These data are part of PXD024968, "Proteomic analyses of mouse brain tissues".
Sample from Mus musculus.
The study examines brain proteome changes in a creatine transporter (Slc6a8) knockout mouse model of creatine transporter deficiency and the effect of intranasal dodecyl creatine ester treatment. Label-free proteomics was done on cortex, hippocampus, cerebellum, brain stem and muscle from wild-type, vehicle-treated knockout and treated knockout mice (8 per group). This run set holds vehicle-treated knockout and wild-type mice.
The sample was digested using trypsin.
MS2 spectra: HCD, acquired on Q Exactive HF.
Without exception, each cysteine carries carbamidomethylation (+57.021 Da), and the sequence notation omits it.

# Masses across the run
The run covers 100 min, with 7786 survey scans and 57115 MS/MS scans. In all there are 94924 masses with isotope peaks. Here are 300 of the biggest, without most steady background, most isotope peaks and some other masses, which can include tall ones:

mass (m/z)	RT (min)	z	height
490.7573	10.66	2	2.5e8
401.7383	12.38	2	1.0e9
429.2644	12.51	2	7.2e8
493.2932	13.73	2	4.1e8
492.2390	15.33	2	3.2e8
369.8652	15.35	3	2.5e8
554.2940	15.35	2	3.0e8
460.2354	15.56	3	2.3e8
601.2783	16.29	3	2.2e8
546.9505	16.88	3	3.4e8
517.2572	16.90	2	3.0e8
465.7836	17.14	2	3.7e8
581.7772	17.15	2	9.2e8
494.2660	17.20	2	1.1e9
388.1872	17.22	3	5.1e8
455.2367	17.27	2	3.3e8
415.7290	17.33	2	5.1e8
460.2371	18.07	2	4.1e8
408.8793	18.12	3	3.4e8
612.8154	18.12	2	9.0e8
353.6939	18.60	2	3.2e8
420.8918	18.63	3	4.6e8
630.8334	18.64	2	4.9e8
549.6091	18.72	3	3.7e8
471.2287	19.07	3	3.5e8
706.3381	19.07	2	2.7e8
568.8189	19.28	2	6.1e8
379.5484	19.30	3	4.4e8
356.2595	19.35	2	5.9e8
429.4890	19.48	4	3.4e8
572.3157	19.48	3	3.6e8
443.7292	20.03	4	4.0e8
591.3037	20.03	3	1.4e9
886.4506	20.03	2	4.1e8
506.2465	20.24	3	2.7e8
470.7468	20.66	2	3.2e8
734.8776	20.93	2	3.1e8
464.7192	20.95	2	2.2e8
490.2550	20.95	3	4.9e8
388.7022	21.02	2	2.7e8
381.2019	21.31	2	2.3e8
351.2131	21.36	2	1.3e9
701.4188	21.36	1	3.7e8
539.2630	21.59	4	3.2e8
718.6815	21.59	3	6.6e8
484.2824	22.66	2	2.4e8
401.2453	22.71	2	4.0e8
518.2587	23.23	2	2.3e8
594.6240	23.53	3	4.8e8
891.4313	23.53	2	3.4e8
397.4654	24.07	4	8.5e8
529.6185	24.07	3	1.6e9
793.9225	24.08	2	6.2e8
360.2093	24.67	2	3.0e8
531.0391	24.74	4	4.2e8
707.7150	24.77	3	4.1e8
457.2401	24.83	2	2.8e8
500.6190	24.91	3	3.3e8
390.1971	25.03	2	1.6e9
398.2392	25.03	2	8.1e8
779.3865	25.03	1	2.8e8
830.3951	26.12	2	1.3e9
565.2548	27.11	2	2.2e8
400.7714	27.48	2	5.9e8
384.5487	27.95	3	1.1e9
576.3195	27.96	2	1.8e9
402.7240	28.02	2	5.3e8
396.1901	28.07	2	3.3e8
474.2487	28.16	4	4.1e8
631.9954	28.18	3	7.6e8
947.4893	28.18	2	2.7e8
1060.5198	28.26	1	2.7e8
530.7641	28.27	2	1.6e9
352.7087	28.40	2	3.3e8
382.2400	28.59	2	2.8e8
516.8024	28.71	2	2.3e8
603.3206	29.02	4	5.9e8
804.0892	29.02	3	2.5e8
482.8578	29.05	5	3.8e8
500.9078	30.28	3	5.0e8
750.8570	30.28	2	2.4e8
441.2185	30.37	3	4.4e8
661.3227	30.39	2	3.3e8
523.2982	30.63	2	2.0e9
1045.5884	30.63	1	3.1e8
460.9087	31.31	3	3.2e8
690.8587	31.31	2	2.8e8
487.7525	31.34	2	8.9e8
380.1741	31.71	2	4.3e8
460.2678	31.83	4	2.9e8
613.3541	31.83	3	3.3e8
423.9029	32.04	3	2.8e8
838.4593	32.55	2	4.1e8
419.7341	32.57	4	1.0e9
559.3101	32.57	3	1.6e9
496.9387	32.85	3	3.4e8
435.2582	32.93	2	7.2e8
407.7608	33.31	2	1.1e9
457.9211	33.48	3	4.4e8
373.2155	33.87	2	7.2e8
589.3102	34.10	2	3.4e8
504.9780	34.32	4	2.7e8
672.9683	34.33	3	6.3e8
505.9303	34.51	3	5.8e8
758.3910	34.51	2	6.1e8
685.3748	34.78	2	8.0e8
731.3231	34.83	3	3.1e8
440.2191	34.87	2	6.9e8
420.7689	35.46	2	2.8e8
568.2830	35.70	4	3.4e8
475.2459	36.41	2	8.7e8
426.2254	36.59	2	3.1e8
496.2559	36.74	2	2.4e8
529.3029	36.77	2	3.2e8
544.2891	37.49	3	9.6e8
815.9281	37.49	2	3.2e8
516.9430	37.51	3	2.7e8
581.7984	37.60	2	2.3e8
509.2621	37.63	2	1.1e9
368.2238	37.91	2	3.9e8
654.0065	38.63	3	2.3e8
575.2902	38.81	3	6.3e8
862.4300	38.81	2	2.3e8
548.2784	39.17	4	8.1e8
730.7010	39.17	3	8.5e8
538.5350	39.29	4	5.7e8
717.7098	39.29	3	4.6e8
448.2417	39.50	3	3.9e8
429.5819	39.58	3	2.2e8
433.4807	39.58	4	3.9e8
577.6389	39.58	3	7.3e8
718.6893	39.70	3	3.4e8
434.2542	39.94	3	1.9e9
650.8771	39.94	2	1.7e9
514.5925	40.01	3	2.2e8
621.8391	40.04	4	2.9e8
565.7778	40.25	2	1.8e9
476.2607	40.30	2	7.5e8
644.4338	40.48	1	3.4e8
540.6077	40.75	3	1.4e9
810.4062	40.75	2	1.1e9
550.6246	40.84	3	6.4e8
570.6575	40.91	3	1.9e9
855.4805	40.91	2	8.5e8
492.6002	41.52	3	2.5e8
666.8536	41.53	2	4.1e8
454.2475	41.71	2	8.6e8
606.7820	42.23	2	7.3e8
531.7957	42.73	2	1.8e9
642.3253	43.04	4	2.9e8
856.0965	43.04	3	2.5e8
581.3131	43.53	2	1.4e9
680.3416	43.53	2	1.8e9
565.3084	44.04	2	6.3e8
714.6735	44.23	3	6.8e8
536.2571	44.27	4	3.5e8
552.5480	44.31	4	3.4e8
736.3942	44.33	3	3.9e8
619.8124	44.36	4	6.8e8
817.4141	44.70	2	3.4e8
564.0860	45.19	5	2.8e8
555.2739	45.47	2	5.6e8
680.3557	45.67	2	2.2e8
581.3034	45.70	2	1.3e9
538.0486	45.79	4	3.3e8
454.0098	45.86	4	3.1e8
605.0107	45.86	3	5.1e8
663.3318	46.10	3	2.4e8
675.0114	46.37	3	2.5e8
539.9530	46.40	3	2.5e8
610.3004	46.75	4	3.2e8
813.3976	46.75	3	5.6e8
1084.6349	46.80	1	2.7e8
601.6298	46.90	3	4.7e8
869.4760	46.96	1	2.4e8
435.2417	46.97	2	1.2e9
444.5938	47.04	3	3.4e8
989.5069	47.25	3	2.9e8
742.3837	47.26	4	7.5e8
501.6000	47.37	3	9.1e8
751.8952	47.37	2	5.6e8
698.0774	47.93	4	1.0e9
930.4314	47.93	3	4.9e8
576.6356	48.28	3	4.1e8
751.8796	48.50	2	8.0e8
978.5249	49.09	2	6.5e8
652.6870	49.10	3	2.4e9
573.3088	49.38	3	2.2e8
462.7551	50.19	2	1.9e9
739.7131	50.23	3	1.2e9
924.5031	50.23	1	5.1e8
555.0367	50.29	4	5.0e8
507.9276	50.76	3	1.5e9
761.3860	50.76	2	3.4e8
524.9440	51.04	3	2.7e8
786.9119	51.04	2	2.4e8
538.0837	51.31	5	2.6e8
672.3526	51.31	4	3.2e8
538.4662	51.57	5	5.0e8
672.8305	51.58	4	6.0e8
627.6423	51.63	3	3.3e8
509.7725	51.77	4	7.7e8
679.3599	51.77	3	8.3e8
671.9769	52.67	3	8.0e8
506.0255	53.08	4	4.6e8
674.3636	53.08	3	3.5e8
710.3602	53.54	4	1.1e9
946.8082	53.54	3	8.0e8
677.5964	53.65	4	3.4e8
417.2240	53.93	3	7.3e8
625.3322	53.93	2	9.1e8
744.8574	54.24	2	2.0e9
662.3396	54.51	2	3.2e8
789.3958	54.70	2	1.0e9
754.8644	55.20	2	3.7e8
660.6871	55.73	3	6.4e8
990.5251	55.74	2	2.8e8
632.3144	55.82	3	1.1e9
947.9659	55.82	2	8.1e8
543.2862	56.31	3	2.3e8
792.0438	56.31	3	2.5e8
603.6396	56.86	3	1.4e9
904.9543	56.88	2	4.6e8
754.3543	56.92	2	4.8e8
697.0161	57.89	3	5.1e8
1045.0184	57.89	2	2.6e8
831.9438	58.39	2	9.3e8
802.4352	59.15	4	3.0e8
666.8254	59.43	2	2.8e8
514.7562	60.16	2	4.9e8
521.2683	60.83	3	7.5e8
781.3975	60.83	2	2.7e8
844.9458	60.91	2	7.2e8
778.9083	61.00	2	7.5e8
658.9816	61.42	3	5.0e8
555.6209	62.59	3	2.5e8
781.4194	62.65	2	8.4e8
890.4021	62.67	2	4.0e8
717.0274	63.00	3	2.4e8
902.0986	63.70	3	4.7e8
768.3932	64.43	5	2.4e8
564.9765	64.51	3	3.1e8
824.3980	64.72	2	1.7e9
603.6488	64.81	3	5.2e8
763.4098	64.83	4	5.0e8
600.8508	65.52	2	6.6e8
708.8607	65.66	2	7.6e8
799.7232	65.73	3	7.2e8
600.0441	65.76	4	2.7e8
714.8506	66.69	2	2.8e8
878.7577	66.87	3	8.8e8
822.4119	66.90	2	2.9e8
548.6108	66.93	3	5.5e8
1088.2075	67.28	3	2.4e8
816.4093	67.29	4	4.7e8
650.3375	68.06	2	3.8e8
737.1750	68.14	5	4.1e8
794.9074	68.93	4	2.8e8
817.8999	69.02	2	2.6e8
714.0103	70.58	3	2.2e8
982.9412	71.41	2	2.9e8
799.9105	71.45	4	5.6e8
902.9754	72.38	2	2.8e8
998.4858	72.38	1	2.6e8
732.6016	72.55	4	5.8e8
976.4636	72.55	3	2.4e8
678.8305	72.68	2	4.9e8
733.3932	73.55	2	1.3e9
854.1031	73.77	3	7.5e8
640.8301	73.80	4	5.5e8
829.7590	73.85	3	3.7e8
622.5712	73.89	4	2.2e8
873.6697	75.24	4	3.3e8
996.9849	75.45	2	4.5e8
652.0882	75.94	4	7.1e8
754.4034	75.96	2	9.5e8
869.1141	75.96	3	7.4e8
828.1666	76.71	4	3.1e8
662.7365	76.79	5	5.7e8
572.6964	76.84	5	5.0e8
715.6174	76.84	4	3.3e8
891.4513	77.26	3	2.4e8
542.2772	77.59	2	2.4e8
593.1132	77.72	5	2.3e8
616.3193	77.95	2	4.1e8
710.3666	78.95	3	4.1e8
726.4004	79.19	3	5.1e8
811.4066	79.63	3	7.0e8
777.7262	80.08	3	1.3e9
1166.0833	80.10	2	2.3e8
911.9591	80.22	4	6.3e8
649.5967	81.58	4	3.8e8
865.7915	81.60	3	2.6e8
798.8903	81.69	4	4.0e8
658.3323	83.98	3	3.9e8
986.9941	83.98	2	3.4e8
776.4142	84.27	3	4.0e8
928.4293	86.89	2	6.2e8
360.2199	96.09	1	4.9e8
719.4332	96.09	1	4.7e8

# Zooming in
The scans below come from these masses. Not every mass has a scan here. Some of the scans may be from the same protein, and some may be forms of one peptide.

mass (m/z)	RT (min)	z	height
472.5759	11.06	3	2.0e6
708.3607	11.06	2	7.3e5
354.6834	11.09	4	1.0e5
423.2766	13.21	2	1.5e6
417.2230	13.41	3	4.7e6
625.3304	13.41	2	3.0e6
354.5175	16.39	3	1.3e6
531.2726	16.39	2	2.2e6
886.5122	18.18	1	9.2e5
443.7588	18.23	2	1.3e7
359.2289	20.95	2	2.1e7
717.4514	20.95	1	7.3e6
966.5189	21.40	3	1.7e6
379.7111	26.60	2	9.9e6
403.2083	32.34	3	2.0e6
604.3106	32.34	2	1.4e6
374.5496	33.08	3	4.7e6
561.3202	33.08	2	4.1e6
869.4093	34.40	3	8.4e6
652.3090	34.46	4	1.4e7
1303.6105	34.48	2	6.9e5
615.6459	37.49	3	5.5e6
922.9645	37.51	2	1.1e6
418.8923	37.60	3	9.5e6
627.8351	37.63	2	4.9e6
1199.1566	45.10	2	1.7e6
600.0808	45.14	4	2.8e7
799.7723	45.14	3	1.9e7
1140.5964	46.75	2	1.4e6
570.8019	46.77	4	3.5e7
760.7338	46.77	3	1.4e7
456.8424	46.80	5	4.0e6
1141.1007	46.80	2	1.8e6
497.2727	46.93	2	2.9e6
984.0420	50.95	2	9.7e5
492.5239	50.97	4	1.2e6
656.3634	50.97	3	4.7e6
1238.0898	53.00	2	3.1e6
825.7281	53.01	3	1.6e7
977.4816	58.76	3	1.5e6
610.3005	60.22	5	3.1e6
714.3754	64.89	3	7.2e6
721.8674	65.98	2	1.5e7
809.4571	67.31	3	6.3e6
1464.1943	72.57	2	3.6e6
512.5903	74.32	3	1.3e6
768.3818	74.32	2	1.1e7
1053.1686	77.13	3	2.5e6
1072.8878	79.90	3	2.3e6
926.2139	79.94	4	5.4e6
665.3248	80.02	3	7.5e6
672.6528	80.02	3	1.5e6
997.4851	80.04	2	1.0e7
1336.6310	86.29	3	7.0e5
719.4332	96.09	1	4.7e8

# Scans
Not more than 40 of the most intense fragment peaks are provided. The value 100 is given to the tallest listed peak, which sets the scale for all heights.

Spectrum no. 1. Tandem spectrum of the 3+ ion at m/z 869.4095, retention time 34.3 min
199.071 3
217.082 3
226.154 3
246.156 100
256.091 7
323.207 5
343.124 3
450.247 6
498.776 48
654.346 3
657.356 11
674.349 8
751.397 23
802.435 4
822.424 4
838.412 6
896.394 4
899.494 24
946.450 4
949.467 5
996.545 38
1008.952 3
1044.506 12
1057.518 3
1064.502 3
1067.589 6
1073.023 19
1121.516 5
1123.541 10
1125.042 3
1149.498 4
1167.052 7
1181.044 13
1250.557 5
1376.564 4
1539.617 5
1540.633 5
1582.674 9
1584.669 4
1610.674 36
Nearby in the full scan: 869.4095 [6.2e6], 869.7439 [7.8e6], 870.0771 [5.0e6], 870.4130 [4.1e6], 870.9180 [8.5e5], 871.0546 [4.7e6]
ID: GSESTGPVTCRDEYAPPKAELDAR
Confidence: 0.99
Source protein: Titin (Ttn, A2ASS6)
Assigned peaks:
199.071  int. SE-18
217.082  int. SE
226.154  int. PK
246.156  y2
256.091  b3-18
323.207  int. PPK
343.124  b4-18
450.247  y8(2+)
498.776  y9(2+)
654.346  int. PKAELD
674.349  y6
802.435  y7
899.494  y8
946.450  y16(2+)
996.545  y9
1044.506  y18(2+)
1064.502  y19-17(2+)
1067.589  y10
1073.023  y19(2+)
1123.541  b21(2+)
1167.052  y21(2+)
1181.044  b22(2+)
1376.564  b13
1539.617  b14
1540.633  b14+i
1582.674  a15
1610.674  b15

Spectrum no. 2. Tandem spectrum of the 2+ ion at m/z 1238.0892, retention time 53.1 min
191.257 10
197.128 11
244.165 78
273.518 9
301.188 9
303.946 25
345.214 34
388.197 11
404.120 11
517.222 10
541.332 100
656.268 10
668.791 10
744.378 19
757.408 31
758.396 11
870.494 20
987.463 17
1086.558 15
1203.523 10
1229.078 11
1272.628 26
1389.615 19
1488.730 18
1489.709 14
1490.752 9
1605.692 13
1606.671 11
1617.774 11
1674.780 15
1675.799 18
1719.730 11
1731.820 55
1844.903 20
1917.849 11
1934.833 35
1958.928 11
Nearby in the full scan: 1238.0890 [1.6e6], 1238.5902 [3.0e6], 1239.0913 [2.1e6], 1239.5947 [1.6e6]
ID: VKCENLGGESEWSEISEPVTPK
Confidence: 0.99
Source protein: Titin (Ttn, A2ASS6)
Assigned peaks:
197.128  int. PV
244.165  y2
345.214  y3
388.197  b3
404.120  int. CEN
541.332  y5
744.378  b6
757.408  y7
870.494  y8
987.463  b9
1086.558  y10
1203.523  b11
1229.078  precursor-18(2+)
1272.628  y11
1389.615  b12
1488.730  y13
1605.692  b14
1617.774  y14
1674.780  y15
1731.820  y16
1844.903  y17
1917.849  b17-17
1934.833  b17
1958.928  y18

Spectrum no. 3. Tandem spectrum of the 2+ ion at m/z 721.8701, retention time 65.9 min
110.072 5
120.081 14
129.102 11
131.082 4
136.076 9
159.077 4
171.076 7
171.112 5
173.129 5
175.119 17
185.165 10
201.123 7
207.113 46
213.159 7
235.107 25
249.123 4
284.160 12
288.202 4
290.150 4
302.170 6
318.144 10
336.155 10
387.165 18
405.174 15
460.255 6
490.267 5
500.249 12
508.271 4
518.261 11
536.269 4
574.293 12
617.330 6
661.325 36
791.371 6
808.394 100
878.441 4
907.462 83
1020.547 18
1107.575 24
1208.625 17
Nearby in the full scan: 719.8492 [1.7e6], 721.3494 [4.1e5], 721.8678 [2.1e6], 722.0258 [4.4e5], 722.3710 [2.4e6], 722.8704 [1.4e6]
ID: SFTSLVFSNGVER
Confidence: 0.99
Source protein: Titin (Ttn, A2ASS6)
Assigned peaks:
120.081  imm F
173.129  int. SL-28
175.119  y1
185.165  int. LV-28
201.123  int. SL
207.113  a2
213.159  int. LV
235.107  b2
249.123  int. FT
284.160  int. TSL-18
302.170  int. TSL
318.144  b3-18
336.155  b3
405.174  b4-18
460.255  y4
518.261  b5-18
536.269  b5
574.293  y5
617.330  b6-18
661.325  y6
791.371  y7-17
808.394  y7
907.462  y8
1020.547  y9
1107.575  y10
1208.625  y11

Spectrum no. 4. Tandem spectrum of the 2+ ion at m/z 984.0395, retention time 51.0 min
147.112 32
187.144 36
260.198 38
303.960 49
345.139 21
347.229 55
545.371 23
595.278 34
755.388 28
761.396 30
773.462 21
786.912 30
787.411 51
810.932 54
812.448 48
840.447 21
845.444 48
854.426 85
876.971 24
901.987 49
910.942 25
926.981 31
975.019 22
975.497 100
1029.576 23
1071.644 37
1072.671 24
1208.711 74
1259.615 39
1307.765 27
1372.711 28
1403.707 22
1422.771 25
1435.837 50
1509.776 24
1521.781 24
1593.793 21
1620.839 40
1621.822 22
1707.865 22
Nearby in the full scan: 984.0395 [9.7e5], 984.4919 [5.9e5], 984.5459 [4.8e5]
ID: TLEGMGAVHALRGEVVSIK
Confidence: 0.99
Source protein: Titin (Ttn, A2ASS6)
Assigned peaks:
147.112  y1
187.144  a2
260.198  y2
347.229  y3
545.371  y5
761.396  b15(2+)
810.932  b16(2+)
812.448  y16(2+)
845.444  b17-18(2+)
876.971  y17(2+)
901.987  b18-18(2+)
975.019  precursor-18(2+)
1071.644  y10
1208.711  y11
1307.765  y12
1435.837  y14
1521.781  b15
1620.839  b16
1707.865  b17

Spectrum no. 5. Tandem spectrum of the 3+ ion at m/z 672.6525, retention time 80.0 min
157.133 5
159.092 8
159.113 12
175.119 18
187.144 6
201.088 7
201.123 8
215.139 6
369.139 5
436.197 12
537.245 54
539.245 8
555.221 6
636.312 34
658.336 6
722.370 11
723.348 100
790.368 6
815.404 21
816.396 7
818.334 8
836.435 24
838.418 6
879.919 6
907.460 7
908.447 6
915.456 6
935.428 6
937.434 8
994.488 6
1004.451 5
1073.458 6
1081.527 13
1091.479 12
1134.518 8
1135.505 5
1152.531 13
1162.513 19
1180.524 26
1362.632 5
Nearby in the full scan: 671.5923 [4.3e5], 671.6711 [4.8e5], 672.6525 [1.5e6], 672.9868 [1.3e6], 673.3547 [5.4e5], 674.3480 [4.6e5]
ID: not identified

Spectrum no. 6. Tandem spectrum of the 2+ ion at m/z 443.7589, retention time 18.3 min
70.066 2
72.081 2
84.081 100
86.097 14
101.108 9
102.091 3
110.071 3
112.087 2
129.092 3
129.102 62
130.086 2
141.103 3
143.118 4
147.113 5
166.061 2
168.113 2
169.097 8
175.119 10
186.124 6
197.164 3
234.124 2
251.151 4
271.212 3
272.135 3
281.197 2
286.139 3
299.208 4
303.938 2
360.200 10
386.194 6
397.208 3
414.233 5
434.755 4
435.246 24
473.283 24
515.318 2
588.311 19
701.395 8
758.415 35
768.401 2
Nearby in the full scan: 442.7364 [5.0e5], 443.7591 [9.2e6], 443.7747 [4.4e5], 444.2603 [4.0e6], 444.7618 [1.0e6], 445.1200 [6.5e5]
ID: KGIDLANR
Confidence: 0.99
Source protein: Titin (Ttn, A2ASS6)
Assigned peaks:
84.081  imm K-17
86.097  imm L/I
101.108  a1
112.087  imm R-17
168.113  b2-18
169.097  b2-17
175.119  y1
186.124  b2
271.212  a3
272.135  y2-17
281.197  b3-18
286.139  int. GID
299.208  b3
360.200  y3
397.208  b4-17
414.233  b4
434.755  precursor-18(2+)
435.246  precursor-17(2+)
473.283  y4
588.311  y5
701.395  y6
758.415  y7

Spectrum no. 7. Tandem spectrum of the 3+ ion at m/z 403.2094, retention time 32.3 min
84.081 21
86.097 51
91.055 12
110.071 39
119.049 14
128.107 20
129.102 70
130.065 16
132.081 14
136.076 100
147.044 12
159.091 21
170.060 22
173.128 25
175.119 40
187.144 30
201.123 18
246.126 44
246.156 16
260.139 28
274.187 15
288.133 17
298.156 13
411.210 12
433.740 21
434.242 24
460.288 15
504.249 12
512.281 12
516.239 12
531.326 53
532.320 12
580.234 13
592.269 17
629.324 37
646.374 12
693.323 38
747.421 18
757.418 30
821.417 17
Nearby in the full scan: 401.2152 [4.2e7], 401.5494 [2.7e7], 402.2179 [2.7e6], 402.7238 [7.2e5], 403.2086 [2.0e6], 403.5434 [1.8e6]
ID: VTWKLEEM(ox)R
Confidence: 0.99
Source protein: Titin (Ttn, A2ASS6)
Assigned peaks:
84.081  imm K-17
86.097  imm L/I
159.091  imm W
173.128  a2
175.119  y1
201.123  b2
411.210  y6(2+)
504.249  y7(2+)
516.239  y4-64
580.234  y4
629.324  y5-64
693.323  y5
757.418  b6
821.417  y6

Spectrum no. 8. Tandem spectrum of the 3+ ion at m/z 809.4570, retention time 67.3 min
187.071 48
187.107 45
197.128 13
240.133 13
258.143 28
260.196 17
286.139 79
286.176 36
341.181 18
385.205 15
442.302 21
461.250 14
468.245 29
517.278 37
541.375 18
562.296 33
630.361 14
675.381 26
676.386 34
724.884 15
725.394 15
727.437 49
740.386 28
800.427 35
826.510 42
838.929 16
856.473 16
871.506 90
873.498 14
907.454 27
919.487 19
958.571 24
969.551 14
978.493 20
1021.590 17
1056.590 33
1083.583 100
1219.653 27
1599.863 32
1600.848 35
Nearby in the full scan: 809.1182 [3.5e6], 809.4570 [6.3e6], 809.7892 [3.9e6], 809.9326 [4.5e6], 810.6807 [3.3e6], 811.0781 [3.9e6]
ID: GEVVSIKIPFSGKPDPVITWQK via the M+1 peak
Confidence: 0.90
Source protein: Titin (Ttn, A2ASS6)
Assigned peaks:
187.071  b2
187.107  int. VS
197.128  int. PV
258.143  a3
286.139  b3
286.176  int. VVS
341.181  int. KPD
385.205  b4
442.302  int. SIKI
461.250  y3
517.278  int. PFSGK
562.296  y4
675.381  y5
676.386  y5+i
725.394  int. PVITWQ
800.427  y14(2+)
826.510  b8
871.506  y7
1083.583  y9
1599.863  y14

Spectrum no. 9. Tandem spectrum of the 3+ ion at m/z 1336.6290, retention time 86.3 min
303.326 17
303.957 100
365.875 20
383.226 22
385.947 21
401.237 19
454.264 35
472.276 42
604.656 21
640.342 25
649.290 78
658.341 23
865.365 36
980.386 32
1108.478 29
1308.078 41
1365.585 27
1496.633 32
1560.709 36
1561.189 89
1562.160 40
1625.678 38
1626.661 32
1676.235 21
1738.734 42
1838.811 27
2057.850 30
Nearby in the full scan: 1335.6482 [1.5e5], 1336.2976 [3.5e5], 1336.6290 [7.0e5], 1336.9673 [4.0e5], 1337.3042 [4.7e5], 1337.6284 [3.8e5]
ID: SISLAWTKPMYDGGTDIIGYVLEMQEKDTDQWCR via the M+1 peak
Confidence: 0.90
Source protein: Titin (Ttn, A2ASS6)
Assigned peaks:
383.226  b4-18
401.237  b4
454.264  b5-18
472.276  b5
640.342  b6-18
649.290  y4
865.365  y6
980.386  y7
1108.478  y8
1365.585  y10
1496.633  y11
1560.709  y26(2+)
1625.678  y12
1738.734  y13

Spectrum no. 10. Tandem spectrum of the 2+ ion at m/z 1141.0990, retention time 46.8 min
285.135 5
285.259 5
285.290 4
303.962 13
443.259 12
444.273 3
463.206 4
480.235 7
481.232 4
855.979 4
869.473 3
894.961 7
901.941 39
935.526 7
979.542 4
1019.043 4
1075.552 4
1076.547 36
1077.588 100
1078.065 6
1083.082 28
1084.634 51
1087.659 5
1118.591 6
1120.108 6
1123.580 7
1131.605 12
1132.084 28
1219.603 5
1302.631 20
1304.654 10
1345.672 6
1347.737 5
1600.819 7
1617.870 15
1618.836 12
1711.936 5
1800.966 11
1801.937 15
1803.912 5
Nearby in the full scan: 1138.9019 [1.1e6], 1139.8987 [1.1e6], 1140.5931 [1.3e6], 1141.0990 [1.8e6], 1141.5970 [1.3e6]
ID: DAHRPGWLPVSESVTRPTFK via the M+1 peak
Confidence: 0.85
Other contenders: something else 0.15
Source protein: Titin (Ttn, A2ASS6)
Assigned peaks:
463.206  b4-17
480.235  b4
894.961  b16(2+)
935.526  y8
1083.082  y19(2+)
1131.605  precursor-18(2+)
1132.084  precursor-17(2+)
1345.672  b12
1347.737  y12
1800.966  y16

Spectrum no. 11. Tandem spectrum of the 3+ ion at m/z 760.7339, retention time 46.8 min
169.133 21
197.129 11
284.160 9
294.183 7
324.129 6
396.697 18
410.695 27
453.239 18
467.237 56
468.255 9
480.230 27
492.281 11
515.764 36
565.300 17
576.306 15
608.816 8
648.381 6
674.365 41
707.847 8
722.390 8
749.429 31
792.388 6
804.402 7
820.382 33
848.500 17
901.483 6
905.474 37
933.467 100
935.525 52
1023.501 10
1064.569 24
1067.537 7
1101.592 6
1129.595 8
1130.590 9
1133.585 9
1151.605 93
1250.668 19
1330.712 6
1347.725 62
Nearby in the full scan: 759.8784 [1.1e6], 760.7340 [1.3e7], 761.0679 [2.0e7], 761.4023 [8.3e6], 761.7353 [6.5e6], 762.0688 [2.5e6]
ID: DAHRPGWLPVSESVTRPTFK
Confidence: 0.99
Source protein: Titin (Ttn, A2ASS6)
Assigned peaks:
169.133  int. PV-28
197.129  int. PV
284.160  int. PVS
294.183  y2
324.129  b3
410.695  b7(2+)
467.237  b8(2+)
480.230  b4
492.281  y4
515.764  b9(2+)
565.300  b10(2+)
576.306  y10(2+)
608.816  b11(2+)
648.381  y5
674.365  y12(2+)
707.847  b13-18(2+)
722.390  y13-17(2+)
749.429  y6
792.388  a7
820.382  b7
848.500  y7
905.474  a8
933.467  b8
935.525  y8
1064.569  y9
1067.537  b19(2+)
1101.592  a10
1129.595  b10
1130.590  b10+i
1133.585  y10-18
1151.605  y10
1250.668  y11
1347.725  y12

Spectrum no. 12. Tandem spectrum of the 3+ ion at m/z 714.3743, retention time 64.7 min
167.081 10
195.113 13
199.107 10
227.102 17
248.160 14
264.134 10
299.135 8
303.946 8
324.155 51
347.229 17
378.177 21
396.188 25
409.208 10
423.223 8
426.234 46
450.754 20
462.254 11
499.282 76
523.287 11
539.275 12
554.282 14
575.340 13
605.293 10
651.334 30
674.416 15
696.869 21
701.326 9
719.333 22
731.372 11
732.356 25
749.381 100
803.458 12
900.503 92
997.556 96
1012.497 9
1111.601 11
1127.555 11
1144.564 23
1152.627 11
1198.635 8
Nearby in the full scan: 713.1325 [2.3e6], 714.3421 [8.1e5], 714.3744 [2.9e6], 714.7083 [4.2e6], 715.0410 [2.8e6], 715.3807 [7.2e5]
ID: TPLNPPEPPSNPPEVLDVTK
Confidence: 0.99
Source protein: Titin (Ttn, A2ASS6)
Assigned peaks:
195.113  int. PP
199.107  b2
227.102  int. PE
248.160  y2
299.135  int. PSN
324.155  int. PPE
347.229  y3
396.188  int. PPSN
409.208  b4-17
423.223  int. PPEV
426.234  b4
450.754  y8(2+)
462.254  y4
499.282  y9(2+)
523.287  b5
554.282  int. PEVLD
575.340  y5
605.293  int. PPEPPS
651.334  int. PPEVLD
696.869  y13(2+)
731.372  b7-18
732.356  b7-17
749.381  b7
803.458  y7
900.503  y8
997.556  y9
1111.601  y10
1144.564  b11
1198.635  y11

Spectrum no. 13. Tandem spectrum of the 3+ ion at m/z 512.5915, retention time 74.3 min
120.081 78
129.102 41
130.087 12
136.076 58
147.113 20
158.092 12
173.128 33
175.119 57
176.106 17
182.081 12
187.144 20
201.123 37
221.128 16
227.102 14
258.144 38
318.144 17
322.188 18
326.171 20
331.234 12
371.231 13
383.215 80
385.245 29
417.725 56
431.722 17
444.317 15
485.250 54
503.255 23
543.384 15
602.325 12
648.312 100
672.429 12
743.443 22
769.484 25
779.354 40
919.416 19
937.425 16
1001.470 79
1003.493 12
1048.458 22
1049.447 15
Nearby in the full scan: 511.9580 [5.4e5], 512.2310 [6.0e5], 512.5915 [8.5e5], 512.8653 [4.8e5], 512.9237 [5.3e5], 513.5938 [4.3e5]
ID: ISGLVEGTMYYFR
Confidence: 0.99
Source protein: Titin (Ttn, A2ASS6)
Assigned peaks:
120.081  imm F
136.076  imm Y
158.092  y1-17
173.128  a2
175.119  y1
201.123  b2
258.144  b3
322.188  y2
371.231  b4
485.250  y3
648.312  y4
779.354  y5
919.416  y7-18
937.425  y7
1048.458  y8-18
1049.447  y8-17

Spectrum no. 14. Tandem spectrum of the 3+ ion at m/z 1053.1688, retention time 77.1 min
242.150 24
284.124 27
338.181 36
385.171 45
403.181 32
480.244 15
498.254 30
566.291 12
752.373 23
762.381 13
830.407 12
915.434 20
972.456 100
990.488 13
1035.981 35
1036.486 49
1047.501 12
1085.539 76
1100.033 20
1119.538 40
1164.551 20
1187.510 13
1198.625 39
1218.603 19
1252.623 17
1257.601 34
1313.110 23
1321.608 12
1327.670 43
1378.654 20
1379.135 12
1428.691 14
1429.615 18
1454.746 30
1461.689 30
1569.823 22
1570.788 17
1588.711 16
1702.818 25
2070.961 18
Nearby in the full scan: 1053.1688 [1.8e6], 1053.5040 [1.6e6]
ID: DSVTLQWEKPECDGGKEILGYWVEYR
Confidence: 0.99
Source protein: Titin (Ttn, A2ASS6)
Assigned peaks:
242.150  int. LQ
284.124  b3-18
338.181  y2
385.171  b4-18
403.181  b4
498.254  b5-18
566.291  y4
752.373  y5
830.407  b7
915.434  y6
972.456  y7
1035.981  y17(2+)
1036.486  y17(2+)+i
1047.501  precursor-17(3+)
1085.539  y8
1100.033  y18(2+)
1164.551  y19(2+)
1198.625  y9
1257.601  y20(2+)
1313.110  y21-17(2+)
1321.608  y21(2+)
1327.670  y10
1428.691  y23(2+)
1569.823  y13
1588.711  b13
2070.961  y17

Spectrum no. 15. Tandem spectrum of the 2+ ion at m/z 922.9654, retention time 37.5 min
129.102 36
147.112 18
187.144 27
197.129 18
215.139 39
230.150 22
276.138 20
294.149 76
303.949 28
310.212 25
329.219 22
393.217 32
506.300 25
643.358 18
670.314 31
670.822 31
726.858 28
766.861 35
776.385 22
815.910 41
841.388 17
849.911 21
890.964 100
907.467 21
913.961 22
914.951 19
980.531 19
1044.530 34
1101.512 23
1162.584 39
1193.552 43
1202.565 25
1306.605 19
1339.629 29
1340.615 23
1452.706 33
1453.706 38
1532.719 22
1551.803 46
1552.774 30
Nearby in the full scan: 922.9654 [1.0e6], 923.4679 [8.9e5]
ID: ITIENTEHYTHLVM(ox)K
Confidence: 0.99
Source protein: Titin (Ttn, A2ASS6)
Assigned peaks:
129.102  y1-18
147.112  y1
187.144  a2
197.129  b2-18
215.139  b2
230.150  y2-64
276.138  y2-18
294.149  y2
310.212  b3-18
329.219  y3-64
393.217  y3
506.300  y4
643.358  y5
670.314  b11(2+)
670.822  b11(2+)+i
726.858  b12(2+)
776.385  b13(2+)
841.388  b14-17(2+)
849.911  b14(2+)
890.964  precursor-64(2+)
907.467  y7
913.961  precursor-18(2+)
980.531  y8-64
1044.530  y8
1101.512  b9
1202.565  b10
1339.629  b11
1452.706  b12
1453.706  y12-64

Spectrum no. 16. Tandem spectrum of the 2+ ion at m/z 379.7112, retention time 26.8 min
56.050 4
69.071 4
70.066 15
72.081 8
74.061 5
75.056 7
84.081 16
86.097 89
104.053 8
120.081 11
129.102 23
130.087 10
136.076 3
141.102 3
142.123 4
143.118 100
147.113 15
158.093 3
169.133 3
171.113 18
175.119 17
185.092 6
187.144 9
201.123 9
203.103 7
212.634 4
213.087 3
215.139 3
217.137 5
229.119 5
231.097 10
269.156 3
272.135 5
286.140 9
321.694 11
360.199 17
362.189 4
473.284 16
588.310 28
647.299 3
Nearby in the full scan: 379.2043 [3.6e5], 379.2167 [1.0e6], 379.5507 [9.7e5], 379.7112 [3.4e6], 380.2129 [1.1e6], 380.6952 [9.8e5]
Against scan 6, this peptide measures about 128.10 Da lighter. Recurring here: that scan's y1, y3, y4 and y5. Moved by the same mass: that scan's b3 to 171.113 (b2 here), b4 to 286.140 (b3 here).
ID: GIDLANR
Confidence: 0.98
Source protein: Titin (Ttn, A2ASS6)
Assigned peaks:
86.097  imm L/I
143.118  a2
158.093  y1-17
171.113  b2
175.119  y1
201.123  int. ID-28
229.119  int. ID
272.135  y2-17
286.140  b3
360.199  y3
473.284  y4
588.310  y5

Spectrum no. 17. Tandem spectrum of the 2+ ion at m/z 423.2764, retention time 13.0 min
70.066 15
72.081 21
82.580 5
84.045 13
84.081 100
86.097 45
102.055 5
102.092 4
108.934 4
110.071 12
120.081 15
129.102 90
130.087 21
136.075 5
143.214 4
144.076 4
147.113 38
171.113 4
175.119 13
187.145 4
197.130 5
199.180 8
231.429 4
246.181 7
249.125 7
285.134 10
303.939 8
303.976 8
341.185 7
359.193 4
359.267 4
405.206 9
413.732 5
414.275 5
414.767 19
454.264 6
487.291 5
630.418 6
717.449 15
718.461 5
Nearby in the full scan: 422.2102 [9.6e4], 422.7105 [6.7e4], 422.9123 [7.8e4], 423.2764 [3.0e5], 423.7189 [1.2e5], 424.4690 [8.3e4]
ID: KSATVLVK
Confidence: 0.99
Source protein: Titin (Ttn, A2ASS6)
Assigned peaks:
72.081  imm V
84.081  imm K-17
86.097  imm L/I
129.102  y1-18
130.087  y1-17
147.113  y1
246.181  y2
359.193  int. SATV
359.267  y3
414.275  precursor-18(2+)
414.767  precursor-17(2+)
487.291  b5
630.418  y6
717.449  y7

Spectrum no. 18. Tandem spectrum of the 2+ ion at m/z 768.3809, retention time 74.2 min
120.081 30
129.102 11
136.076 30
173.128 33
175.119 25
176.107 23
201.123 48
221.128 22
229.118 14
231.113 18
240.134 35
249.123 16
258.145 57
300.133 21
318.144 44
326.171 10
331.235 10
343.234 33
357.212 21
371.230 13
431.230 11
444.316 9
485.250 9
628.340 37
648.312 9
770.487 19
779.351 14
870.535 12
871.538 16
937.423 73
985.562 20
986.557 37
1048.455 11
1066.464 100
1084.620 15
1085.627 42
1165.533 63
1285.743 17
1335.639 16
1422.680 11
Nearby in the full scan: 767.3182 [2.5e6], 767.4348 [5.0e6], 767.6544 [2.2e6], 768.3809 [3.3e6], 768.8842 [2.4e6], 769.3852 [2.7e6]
The same neutral mass as scan 13, at another charge and at about the same time. Recurring here: scan 13's b2, b3, b4, y1, y3, y4, y5 and y7.
ID: ISGLVEGTMYYFR
Confidence: 0.99
Source protein: Titin (Ttn, A2ASS6)
Assigned peaks:
120.081  imm F
136.076  imm Y
173.128  a2
175.119  y1
201.123  b2
229.118  int. VE
240.134  b3-18
258.145  b3
343.234  a4
357.212  int. SGLV
371.230  b4
485.250  y3
648.312  y4
779.351  y5
937.423  y7
1048.455  y8-18
1066.464  y8
1165.533  y9
1335.639  y11
1422.680  y12
Further peaks fit a co-eluting peptide: FTSIVDTPEVILAK (2+, m/z 766.93): b2 249.123, y3 331.235, y4 444.316, y9 985.562, y10 1084.620

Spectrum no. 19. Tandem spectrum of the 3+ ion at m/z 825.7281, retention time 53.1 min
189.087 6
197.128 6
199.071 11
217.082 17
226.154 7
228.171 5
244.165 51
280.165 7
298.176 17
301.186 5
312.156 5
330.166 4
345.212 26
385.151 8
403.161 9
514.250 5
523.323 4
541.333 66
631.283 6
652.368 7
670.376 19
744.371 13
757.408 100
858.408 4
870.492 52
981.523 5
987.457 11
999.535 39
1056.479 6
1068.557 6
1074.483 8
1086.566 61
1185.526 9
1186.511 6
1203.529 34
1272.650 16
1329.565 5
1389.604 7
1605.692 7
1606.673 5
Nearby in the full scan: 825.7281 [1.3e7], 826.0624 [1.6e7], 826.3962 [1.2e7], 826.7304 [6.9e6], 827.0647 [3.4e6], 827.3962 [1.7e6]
The same neutral mass as scan 2, in a different charge state and at about the same time. The peaks in common include that scan's b14, y2, y3, y5, y7, y8, y10 and y11.
ID: VKCENLGGESEWSEISEPVTPK
Confidence: 0.99
Source protein: Titin (Ttn, A2ASS6)
Assigned peaks:
189.087  int. ES-28
197.128  int. PV
199.071  int. ES-18
217.082  int. ES
226.154  y2-18
228.171  b2
244.165  y2
280.165  int. PVT-18
298.176  int. PVT
312.156  int. SEI-18
330.166  int. SEI
345.212  y3
385.151  int. SEW-18
403.161  int. SEW
523.323  y5-18
541.333  y5
631.283  b5
652.368  y6-18
670.376  y6
744.371  b6
757.408  y7
858.408  b8
870.492  y8
981.523  y9-18
987.457  b9
999.535  y9
1056.479  b10-18
1068.557  y10-18
1074.483  b10
1086.566  y10
1185.526  b11-18
1186.511  b11-17
1203.529  b11
1272.650  y11
1389.604  b12
1605.692  b14

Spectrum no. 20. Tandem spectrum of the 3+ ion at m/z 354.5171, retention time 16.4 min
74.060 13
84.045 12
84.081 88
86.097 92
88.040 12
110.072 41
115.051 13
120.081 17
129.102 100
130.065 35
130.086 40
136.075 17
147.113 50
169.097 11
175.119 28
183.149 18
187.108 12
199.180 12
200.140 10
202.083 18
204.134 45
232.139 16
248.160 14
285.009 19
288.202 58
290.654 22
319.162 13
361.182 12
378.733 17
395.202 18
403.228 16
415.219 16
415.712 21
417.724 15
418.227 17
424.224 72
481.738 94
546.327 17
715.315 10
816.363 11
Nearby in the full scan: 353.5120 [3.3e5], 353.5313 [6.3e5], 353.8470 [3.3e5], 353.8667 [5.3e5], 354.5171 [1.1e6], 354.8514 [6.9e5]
ID: VDQREWTK
Confidence: 0.98
Source protein: Titin (Ttn, A2ASS6)
Assigned peaks:
74.060  y1(2+)
84.045  imm E-18
84.081  imm K-17
88.040  imm D
129.102  y1-18
130.086  y1-17
147.113  y1
187.108  a2
248.160  y2
415.219  y6-18(2+)
415.712  y6-17(2+)
424.224  y6(2+)
481.738  y7(2+)

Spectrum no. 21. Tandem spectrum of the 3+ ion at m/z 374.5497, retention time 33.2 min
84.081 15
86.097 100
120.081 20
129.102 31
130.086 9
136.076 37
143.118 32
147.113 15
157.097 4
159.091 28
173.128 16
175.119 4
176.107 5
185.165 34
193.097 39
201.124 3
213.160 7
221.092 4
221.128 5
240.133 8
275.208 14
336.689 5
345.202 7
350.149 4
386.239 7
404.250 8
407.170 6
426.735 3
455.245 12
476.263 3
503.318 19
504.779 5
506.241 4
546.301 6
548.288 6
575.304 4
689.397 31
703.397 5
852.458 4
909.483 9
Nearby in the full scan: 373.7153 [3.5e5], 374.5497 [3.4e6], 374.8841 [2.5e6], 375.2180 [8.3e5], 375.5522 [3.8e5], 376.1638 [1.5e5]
ID: IVGYWVEKK
Confidence: 0.99
Source protein: Titin (Ttn, A2ASS6)
Assigned peaks:
84.081  imm K-17
86.097  imm L/I
129.102  y1-18
130.086  y1-17
136.076  imm Y
147.113  y1
157.097  int. VG
159.091  imm W
185.165  a2
193.097  int. GY-28
213.160  b2
221.092  int. GY
275.208  y2
336.689  y5-17(2+)
345.202  y5(2+)
350.149  int. YW
386.239  y3-18
404.250  y3
407.170  int. GYW
426.735  y6(2+)
455.245  y7(2+)
503.318  y4
504.779  y8(2+)
506.241  int. VGYW
689.397  y5
852.458  y6
909.483  y7

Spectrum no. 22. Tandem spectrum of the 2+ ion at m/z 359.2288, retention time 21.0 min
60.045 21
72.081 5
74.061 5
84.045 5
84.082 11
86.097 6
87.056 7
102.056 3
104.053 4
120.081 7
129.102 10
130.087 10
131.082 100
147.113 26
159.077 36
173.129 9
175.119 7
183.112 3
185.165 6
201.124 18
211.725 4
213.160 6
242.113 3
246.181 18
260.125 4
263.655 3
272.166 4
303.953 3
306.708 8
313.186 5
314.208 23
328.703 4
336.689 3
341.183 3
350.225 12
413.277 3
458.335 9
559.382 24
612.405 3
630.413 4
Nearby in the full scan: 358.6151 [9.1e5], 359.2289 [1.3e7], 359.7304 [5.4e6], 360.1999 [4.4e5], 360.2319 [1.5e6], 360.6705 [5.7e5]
Compared with scan 17, this peptide measures about 128.10 Da lighter. Shared peaks include scan 17's y1, y2 and y6.
ID: SATVLVK
Confidence: 0.99
Source protein: Titin (Ttn, A2ASS6)
Assigned peaks:
60.045  a1
72.081  imm V
74.061  imm T
84.082  imm K-17
86.097  imm L/I
129.102  y1-18
130.087  y1-17
131.082  a2
147.113  y1
159.077  b2
173.129  int. TV-28
183.112  int. TV-18
185.165  int. VL-28
201.124  int. TV
213.160  int. VL
242.113  b3-18
246.181  y2
260.125  b3
306.708  y6-18(2+)
314.208  int. TVL
341.183  b4-18
350.225  precursor-18(2+)
413.277  int. TVLV
458.335  y4
559.382  y5
612.405  y6-18
630.413  y6

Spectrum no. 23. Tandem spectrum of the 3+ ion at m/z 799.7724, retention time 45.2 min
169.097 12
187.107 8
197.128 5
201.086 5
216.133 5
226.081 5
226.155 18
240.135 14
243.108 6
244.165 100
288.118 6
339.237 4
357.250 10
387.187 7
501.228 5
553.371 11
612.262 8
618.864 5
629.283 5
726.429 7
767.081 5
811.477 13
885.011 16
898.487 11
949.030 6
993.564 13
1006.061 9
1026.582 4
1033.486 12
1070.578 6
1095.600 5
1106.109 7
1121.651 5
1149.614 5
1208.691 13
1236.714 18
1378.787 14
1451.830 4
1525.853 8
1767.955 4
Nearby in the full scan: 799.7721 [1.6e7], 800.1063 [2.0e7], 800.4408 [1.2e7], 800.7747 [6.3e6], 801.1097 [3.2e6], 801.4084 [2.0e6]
ID: VSAENQFGISKPLKSEEPVIPK
Confidence: 0.99
Source protein: Titin (Ttn, A2ASS6)
Assigned peaks:
169.097  b2-18
187.107  b2
197.128  int. PV
201.086  int. AE
216.133  int. SK
226.155  y2-18
240.135  b3-18
243.108  int. NQ
244.165  y2
288.118  int. SAE
339.237  y3-18
357.250  y3
387.187  b4
501.228  b5
553.371  y5
612.262  b6-17
618.864  y11(2+)
629.283  b6
726.429  y13(2+)
811.477  y15(2+)
885.011  y16(2+)
898.487  y8
949.030  y17(2+)
1006.061  y18(2+)
1026.582  y9
1033.486  b10
1070.578  y19(2+)
1106.109  y20(2+)
1121.651  y10-18
1149.614  y21(2+)
1236.714  y11
1451.830  y13

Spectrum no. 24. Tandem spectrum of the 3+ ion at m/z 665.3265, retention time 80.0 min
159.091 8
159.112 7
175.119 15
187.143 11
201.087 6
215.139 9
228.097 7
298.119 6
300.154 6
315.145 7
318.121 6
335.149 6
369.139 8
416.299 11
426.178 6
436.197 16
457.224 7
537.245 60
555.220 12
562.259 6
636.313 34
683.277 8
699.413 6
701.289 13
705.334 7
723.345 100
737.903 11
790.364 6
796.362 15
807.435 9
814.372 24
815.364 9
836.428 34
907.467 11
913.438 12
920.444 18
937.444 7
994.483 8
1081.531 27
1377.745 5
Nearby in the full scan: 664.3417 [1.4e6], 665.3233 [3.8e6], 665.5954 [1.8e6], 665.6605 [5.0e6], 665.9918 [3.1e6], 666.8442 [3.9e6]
ID: EGAEWQLVSSAISVTTCR
Confidence: 0.99
Source protein: Titin (Ttn, A2ASS6)
Assigned peaks:
159.091  imm W
175.119  y1
201.087  int. AE
315.145  int. WQ
318.121  y2-17
335.149  y2
369.139  b4-18
436.197  y3
537.245  y4
555.220  b5-18
636.313  y5
683.277  b6-18
701.289  b6
705.334  y6-18
723.345  y6
796.362  b7-18
814.372  b7
836.428  y7
907.467  y8
913.438  b8
1081.531  y10

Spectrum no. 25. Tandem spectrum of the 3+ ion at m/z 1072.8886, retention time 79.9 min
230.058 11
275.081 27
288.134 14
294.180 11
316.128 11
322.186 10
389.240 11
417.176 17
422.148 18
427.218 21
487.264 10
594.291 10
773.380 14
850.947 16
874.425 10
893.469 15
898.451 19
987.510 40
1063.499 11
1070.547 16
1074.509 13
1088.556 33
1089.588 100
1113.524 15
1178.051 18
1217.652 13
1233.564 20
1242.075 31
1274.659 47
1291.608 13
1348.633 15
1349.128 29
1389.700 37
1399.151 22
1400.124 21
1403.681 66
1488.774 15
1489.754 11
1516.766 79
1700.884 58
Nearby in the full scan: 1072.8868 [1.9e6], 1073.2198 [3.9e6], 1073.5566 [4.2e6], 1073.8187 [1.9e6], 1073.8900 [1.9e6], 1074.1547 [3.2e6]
ID: EVSRDSVTITWEIPTIDGGAPVNNYIIEK
Confidence: 0.90
Source protein: Titin (Ttn, A2ASS6)
Assigned peaks:
288.134  int. TW
316.128  int. WE
389.240  y3
417.176  int. TWE
427.218  int. PTID
773.380  b7
850.947  y16(2+)
874.425  b8
893.469  y7
987.510  b9
1070.547  b10-18
1088.556  b10
1089.588  y9
1217.652  y11
1389.700  y13
1403.681  b12
1488.774  a13
1516.766  b13
1700.884  y16

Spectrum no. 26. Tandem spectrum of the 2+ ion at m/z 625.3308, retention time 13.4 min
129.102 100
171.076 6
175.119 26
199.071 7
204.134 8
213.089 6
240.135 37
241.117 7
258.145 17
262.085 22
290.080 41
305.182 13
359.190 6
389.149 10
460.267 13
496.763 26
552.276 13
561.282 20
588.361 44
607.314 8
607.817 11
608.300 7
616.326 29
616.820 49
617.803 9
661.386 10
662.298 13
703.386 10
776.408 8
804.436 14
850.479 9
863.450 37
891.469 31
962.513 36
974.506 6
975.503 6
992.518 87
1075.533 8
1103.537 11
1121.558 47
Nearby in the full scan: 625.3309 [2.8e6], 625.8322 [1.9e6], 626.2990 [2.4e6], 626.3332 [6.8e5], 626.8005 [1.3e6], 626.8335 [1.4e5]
ID: KETSTDKWVR
Confidence: 0.99
Source protein: Titin (Ttn, A2ASS6)
Assigned peaks:
175.119  y1
240.135  b2-18
241.117  b2-17
258.145  b2
359.190  b3
460.267  y3
496.763  y8(2+)
552.276  y9-18(2+)
561.282  y9(2+)
588.361  y4
616.326  precursor-18(2+)
616.820  precursor-17(2+)
662.298  b6
703.386  y5
804.436  y6
891.469  y7
974.506  y8-18
975.503  y8-18+i
992.518  y8
1075.533  b9
1121.558  y9

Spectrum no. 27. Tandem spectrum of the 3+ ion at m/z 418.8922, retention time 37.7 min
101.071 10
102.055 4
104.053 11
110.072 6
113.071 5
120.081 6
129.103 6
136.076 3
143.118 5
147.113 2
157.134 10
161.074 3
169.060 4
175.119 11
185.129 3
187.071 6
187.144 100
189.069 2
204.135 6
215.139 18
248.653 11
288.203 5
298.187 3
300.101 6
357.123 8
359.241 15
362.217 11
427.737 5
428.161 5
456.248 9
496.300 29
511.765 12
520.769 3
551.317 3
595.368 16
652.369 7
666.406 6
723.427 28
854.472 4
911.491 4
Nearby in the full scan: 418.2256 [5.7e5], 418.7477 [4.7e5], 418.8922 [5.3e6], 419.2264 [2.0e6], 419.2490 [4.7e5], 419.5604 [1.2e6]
Against scan 4, the neutral mass is about 712.41 Da lighter. Moved by the same mass, divided by the ion's charge: that scan's y10 to 359.241 (y3 here), y11 to 496.300 (y4 here), y12 to 595.368 (y5 here), y14 to 723.427 (y7 here), y16(2+) to 456.248 (y9(2+) here).
ID: TLEGMGAVHALR
Confidence: 0.99
Source protein: Titin (Ttn, A2ASS6)
Assigned peaks:
102.055  imm E
104.053  imm M
110.072  imm H
157.134  int. AL-28
161.074  int. GM-28
169.060  int. EG-18
175.119  y1
185.129  int. AL
187.071  int. EG
187.144  a2
189.069  int. GM
215.139  b2
248.653  y4(2+)
288.203  y2
298.187  y5(2+)
359.241  y3
362.217  y7(2+)
427.737  y8(2+)
456.248  y9(2+)
496.300  y4
511.765  y10-18(2+)
520.769  y10(2+)
595.368  y5
666.406  y6
723.427  y7
854.472  y8
911.491  y9

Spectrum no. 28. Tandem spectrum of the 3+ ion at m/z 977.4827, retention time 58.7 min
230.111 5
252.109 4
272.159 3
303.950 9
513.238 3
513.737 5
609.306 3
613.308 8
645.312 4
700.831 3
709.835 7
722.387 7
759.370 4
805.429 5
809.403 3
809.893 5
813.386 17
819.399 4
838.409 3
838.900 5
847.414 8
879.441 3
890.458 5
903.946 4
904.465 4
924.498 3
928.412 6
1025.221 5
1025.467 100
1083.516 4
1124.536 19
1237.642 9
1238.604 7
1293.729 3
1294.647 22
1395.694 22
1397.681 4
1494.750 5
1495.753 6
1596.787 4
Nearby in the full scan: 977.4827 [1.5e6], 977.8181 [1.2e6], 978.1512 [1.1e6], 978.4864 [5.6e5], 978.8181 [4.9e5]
ID: HNKTQITTTM(ox)YTVTGLVPDAEYQFR
Confidence: 0.99
Source protein: Titin (Ttn, A2ASS6)
Assigned peaks:
230.111  int. TQ
252.109  b2
272.159  int. TGL
513.238  y8(2+)
609.306  b5
613.308  y4
709.835  b12-18(2+)
722.387  b6
759.370  b13-18(2+)
805.429  b7-18
809.893  b14-18(2+)
813.386  y6
838.409  b15-18(2+)
838.900  b15-17(2+)
847.414  b15(2+)
903.946  b16(2+)
924.498  b8
928.412  y7
1025.467  y8
1124.536  y9
1237.642  y10
1294.647  y11
1395.694  y12
1494.750  y13
1495.753  y13+i

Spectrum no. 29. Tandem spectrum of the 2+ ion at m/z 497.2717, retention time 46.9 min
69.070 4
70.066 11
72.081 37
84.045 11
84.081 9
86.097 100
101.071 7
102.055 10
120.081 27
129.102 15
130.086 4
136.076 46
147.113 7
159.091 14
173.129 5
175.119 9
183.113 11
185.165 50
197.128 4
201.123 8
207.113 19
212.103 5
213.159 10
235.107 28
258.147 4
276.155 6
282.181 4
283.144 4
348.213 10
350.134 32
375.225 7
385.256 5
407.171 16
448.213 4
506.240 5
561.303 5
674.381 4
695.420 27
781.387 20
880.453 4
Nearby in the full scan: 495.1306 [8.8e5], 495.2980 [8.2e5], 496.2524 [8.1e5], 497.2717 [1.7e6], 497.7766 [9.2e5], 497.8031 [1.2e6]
Compared with scan 21, the neutral mass is about 128.10 Da lighter. The peaks in common include that scan's b2 and y1. Moved by the same mass: scan 21's y3 to 276.155 (y2 here), y4 to 375.225 (y3 here), y5 to 561.303 (y4 here), y7 to 781.387 (y6 here).
ID: IVGYWVEK
Confidence: 0.99
Source protein: Titin (Ttn, A2ASS6)
Assigned peaks:
72.081  imm V
84.045  imm E-18
84.081  imm K-17
86.097  imm L/I
102.055  imm E
129.102  y1-18
130.086  y1-17
136.076  imm Y
147.113  y1
159.091  imm W
185.165  a2
213.159  b2
258.147  y2-18
276.155  y2
375.225  y3
407.171  int. GYW
506.240  int. VGYW
561.303  y4
781.387  y6
880.453  y7

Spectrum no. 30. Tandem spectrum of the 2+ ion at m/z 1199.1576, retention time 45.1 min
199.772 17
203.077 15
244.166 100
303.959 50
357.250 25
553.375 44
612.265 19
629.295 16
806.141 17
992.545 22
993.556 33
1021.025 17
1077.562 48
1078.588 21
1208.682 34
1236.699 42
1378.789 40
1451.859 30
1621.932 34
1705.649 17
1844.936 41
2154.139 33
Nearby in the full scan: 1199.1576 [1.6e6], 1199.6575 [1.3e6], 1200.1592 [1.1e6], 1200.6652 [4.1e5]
Same neutral mass as scan 23, at another charge and at about the same time. The peaks in common include that scan's b6, y2, y3, y5, y11 and y13.
ID: VSAENQFGISKPLKSEEPVIPK
Confidence: 0.90
Source protein: Titin (Ttn, A2ASS6)
Assigned peaks:
244.166  y2
357.250  y3
553.375  y5
612.265  b6-17
629.295  b6
1021.025  b19(2+)
1077.562  b20(2+)
1236.699  y11
1451.859  y13
1621.932  y15
1844.936  b17
2154.139  b20

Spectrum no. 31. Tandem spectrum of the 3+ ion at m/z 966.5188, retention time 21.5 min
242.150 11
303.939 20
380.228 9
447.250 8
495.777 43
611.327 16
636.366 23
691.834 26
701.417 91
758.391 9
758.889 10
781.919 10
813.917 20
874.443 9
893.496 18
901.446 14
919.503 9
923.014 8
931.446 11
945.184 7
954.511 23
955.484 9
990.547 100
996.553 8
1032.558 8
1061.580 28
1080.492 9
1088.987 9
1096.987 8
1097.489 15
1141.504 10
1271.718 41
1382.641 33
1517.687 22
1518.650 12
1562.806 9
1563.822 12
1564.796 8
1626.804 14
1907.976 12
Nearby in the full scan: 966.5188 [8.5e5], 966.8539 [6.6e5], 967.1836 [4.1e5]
ID: GTGKPSRPSKPTVAM(ox)DPIAPPGKPQNPR
Confidence: 0.60
Other contenders: something else 0.40
Source protein: Titin (Ttn, A2ASS6), if the peptide is right
Assigned peaks:
380.228  int. PPGK
447.250  y8(2+)
495.777  y9(2+)
611.327  y5
636.366  y12(2+)
758.391  y14-18(2+)
758.889  y14-17(2+)
813.917  b16(2+)
893.496  y8
945.184  precursor-64(3+)
954.511  b19(2+)
990.547  y9
996.553  b10
1061.580  y10
1271.718  y12
1626.804  b16
1907.976  b19

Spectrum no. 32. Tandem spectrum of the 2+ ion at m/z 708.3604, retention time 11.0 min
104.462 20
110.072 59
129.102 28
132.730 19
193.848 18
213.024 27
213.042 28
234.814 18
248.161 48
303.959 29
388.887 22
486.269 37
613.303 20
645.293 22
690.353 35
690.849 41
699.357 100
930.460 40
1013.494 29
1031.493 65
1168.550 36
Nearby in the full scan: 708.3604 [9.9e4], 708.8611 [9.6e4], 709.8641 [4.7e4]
ID: ESERVTVETHTK
Confidence: 0.90
Source protein: Titin (Ttn, A2ASS6)
Assigned peaks:
110.072  imm H
129.102  y1-18
248.161  y2
486.269  y4
699.357  precursor-18(2+)
930.460  b8
1013.494  b9-18
1031.493  b9
1168.550  b10

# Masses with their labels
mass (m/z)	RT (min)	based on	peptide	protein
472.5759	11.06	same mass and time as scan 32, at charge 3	ESERVTVETHTK	Ttn
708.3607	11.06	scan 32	ESERVTVETHTK	Ttn
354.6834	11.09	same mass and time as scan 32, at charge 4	ESERVTVETHTK	Ttn
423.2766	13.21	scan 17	KSATVLVK	Ttn
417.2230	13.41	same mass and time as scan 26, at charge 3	KETSTDKWVR	Ttn
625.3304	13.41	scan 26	KETSTDKWVR	Ttn
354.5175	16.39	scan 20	VDQREWTK	Ttn
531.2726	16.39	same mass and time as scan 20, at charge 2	VDQREWTK	Ttn
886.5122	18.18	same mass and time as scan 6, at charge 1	KGIDLANR	Ttn
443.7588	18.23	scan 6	KGIDLANR	Ttn
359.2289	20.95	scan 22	SATVLVK	Ttn
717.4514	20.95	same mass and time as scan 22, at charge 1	SATVLVK	Ttn
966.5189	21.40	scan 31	GTGKPSRPSKPTVAM(ox)DPIAPPGKPQNPR (uncertain)	Ttn, if the peptide is right
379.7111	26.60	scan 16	GIDLANR	Ttn
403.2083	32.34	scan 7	VTWKLEEM(ox)R	Ttn
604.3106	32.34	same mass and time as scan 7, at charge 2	VTWKLEEM(ox)R	Ttn
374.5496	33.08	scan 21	IVGYWVEKK	Ttn
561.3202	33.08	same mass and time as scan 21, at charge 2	IVGYWVEKK	Ttn
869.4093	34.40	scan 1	GSESTGPVTCRDEYAPPKAELDAR	Ttn
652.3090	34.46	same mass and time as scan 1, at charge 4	GSESTGPVTCRDEYAPPKAELDAR	Ttn
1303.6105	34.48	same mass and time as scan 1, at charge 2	GSESTGPVTCRDEYAPPKAELDAR	Ttn
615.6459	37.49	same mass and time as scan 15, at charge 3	ITIENTEHYTHLVM(ox)K	Ttn
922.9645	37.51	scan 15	ITIENTEHYTHLVM(ox)K	Ttn
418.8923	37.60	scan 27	TLEGMGAVHALR	Ttn
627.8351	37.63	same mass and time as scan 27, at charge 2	TLEGMGAVHALR	Ttn
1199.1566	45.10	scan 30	VSAENQFGISKPLKSEEPVIPK	Ttn
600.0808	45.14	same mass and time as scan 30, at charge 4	VSAENQFGISKPLKSEEPVIPK	Ttn
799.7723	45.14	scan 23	VSAENQFGISKPLKSEEPVIPK	Ttn
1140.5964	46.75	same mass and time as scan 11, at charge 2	DAHRPGWLPVSESVTRPTFK	Ttn
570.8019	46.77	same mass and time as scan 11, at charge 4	DAHRPGWLPVSESVTRPTFK	Ttn
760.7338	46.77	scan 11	DAHRPGWLPVSESVTRPTFK	Ttn
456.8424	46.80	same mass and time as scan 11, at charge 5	DAHRPGWLPVSESVTRPTFK	Ttn
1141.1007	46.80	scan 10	DAHRPGWLPVSESVTRPTFK via the M+1 peak	Ttn
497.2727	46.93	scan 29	IVGYWVEK	Ttn
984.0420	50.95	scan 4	TLEGMGAVHALRGEVVSIK	Ttn
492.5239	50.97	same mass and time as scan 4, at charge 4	TLEGMGAVHALRGEVVSIK	Ttn
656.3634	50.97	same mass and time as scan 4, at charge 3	TLEGMGAVHALRGEVVSIK	Ttn
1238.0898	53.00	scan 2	VKCENLGGESEWSEISEPVTPK	Ttn
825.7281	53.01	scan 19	VKCENLGGESEWSEISEPVTPK	Ttn
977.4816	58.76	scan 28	HNKTQITTTM(ox)YTVTGLVPDAEYQFR	Ttn
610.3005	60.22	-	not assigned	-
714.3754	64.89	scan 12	TPLNPPEPPSNPPEVLDVTK	Ttn
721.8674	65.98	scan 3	SFTSLVFSNGVER	Ttn
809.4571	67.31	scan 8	GEVVSIKIPFSGKPDPVITWQK via the M+1 peak	Ttn
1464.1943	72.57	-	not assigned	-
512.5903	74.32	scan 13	ISGLVEGTMYYFR	Ttn
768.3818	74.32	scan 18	ISGLVEGTMYYFR	Ttn
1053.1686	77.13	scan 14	DSVTLQWEKPECDGGKEILGYWVEYR	Ttn
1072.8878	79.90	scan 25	EVSRDSVTITWEIPTIDGGAPVNNYIIEK	Ttn
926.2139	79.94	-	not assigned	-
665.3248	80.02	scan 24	EGAEWQLVSSAISVTTCR	Ttn
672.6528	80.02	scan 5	not assigned	-
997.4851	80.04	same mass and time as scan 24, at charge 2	EGAEWQLVSSAISVTTCR	Ttn
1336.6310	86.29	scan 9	SISLAWTKPMYDGGTDIIGYVLEMQEKDTDQWCR via the M+1 peak	Ttn
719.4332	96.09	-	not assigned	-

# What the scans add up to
- Scans 1, 2, 3, 4, 6, 7, 8, 9, 10, 11, 12, 13, 14, 15, 16, 17, 18, 19, 20, 21, 22, 23, 24, 25, 26, 27, 28, 29, 30 and 32: 26 peptides of Titin (Ttn, A2ASS6). These scans cover residues 30468-30476, 30661-30669, 30817-30840, 31146-31179, 31272-31279, 31315-31322, 31337-31365, 31387-31399, 31570-31581, 31662-31681, 31863-31870, 32091-32132, 32158-32192, 32234-32259, 32464-32478, 32556-32573, 32688-32709, 32819-32852 and 32870-32882 of its 35213 residues. Scan 31 may belong here too.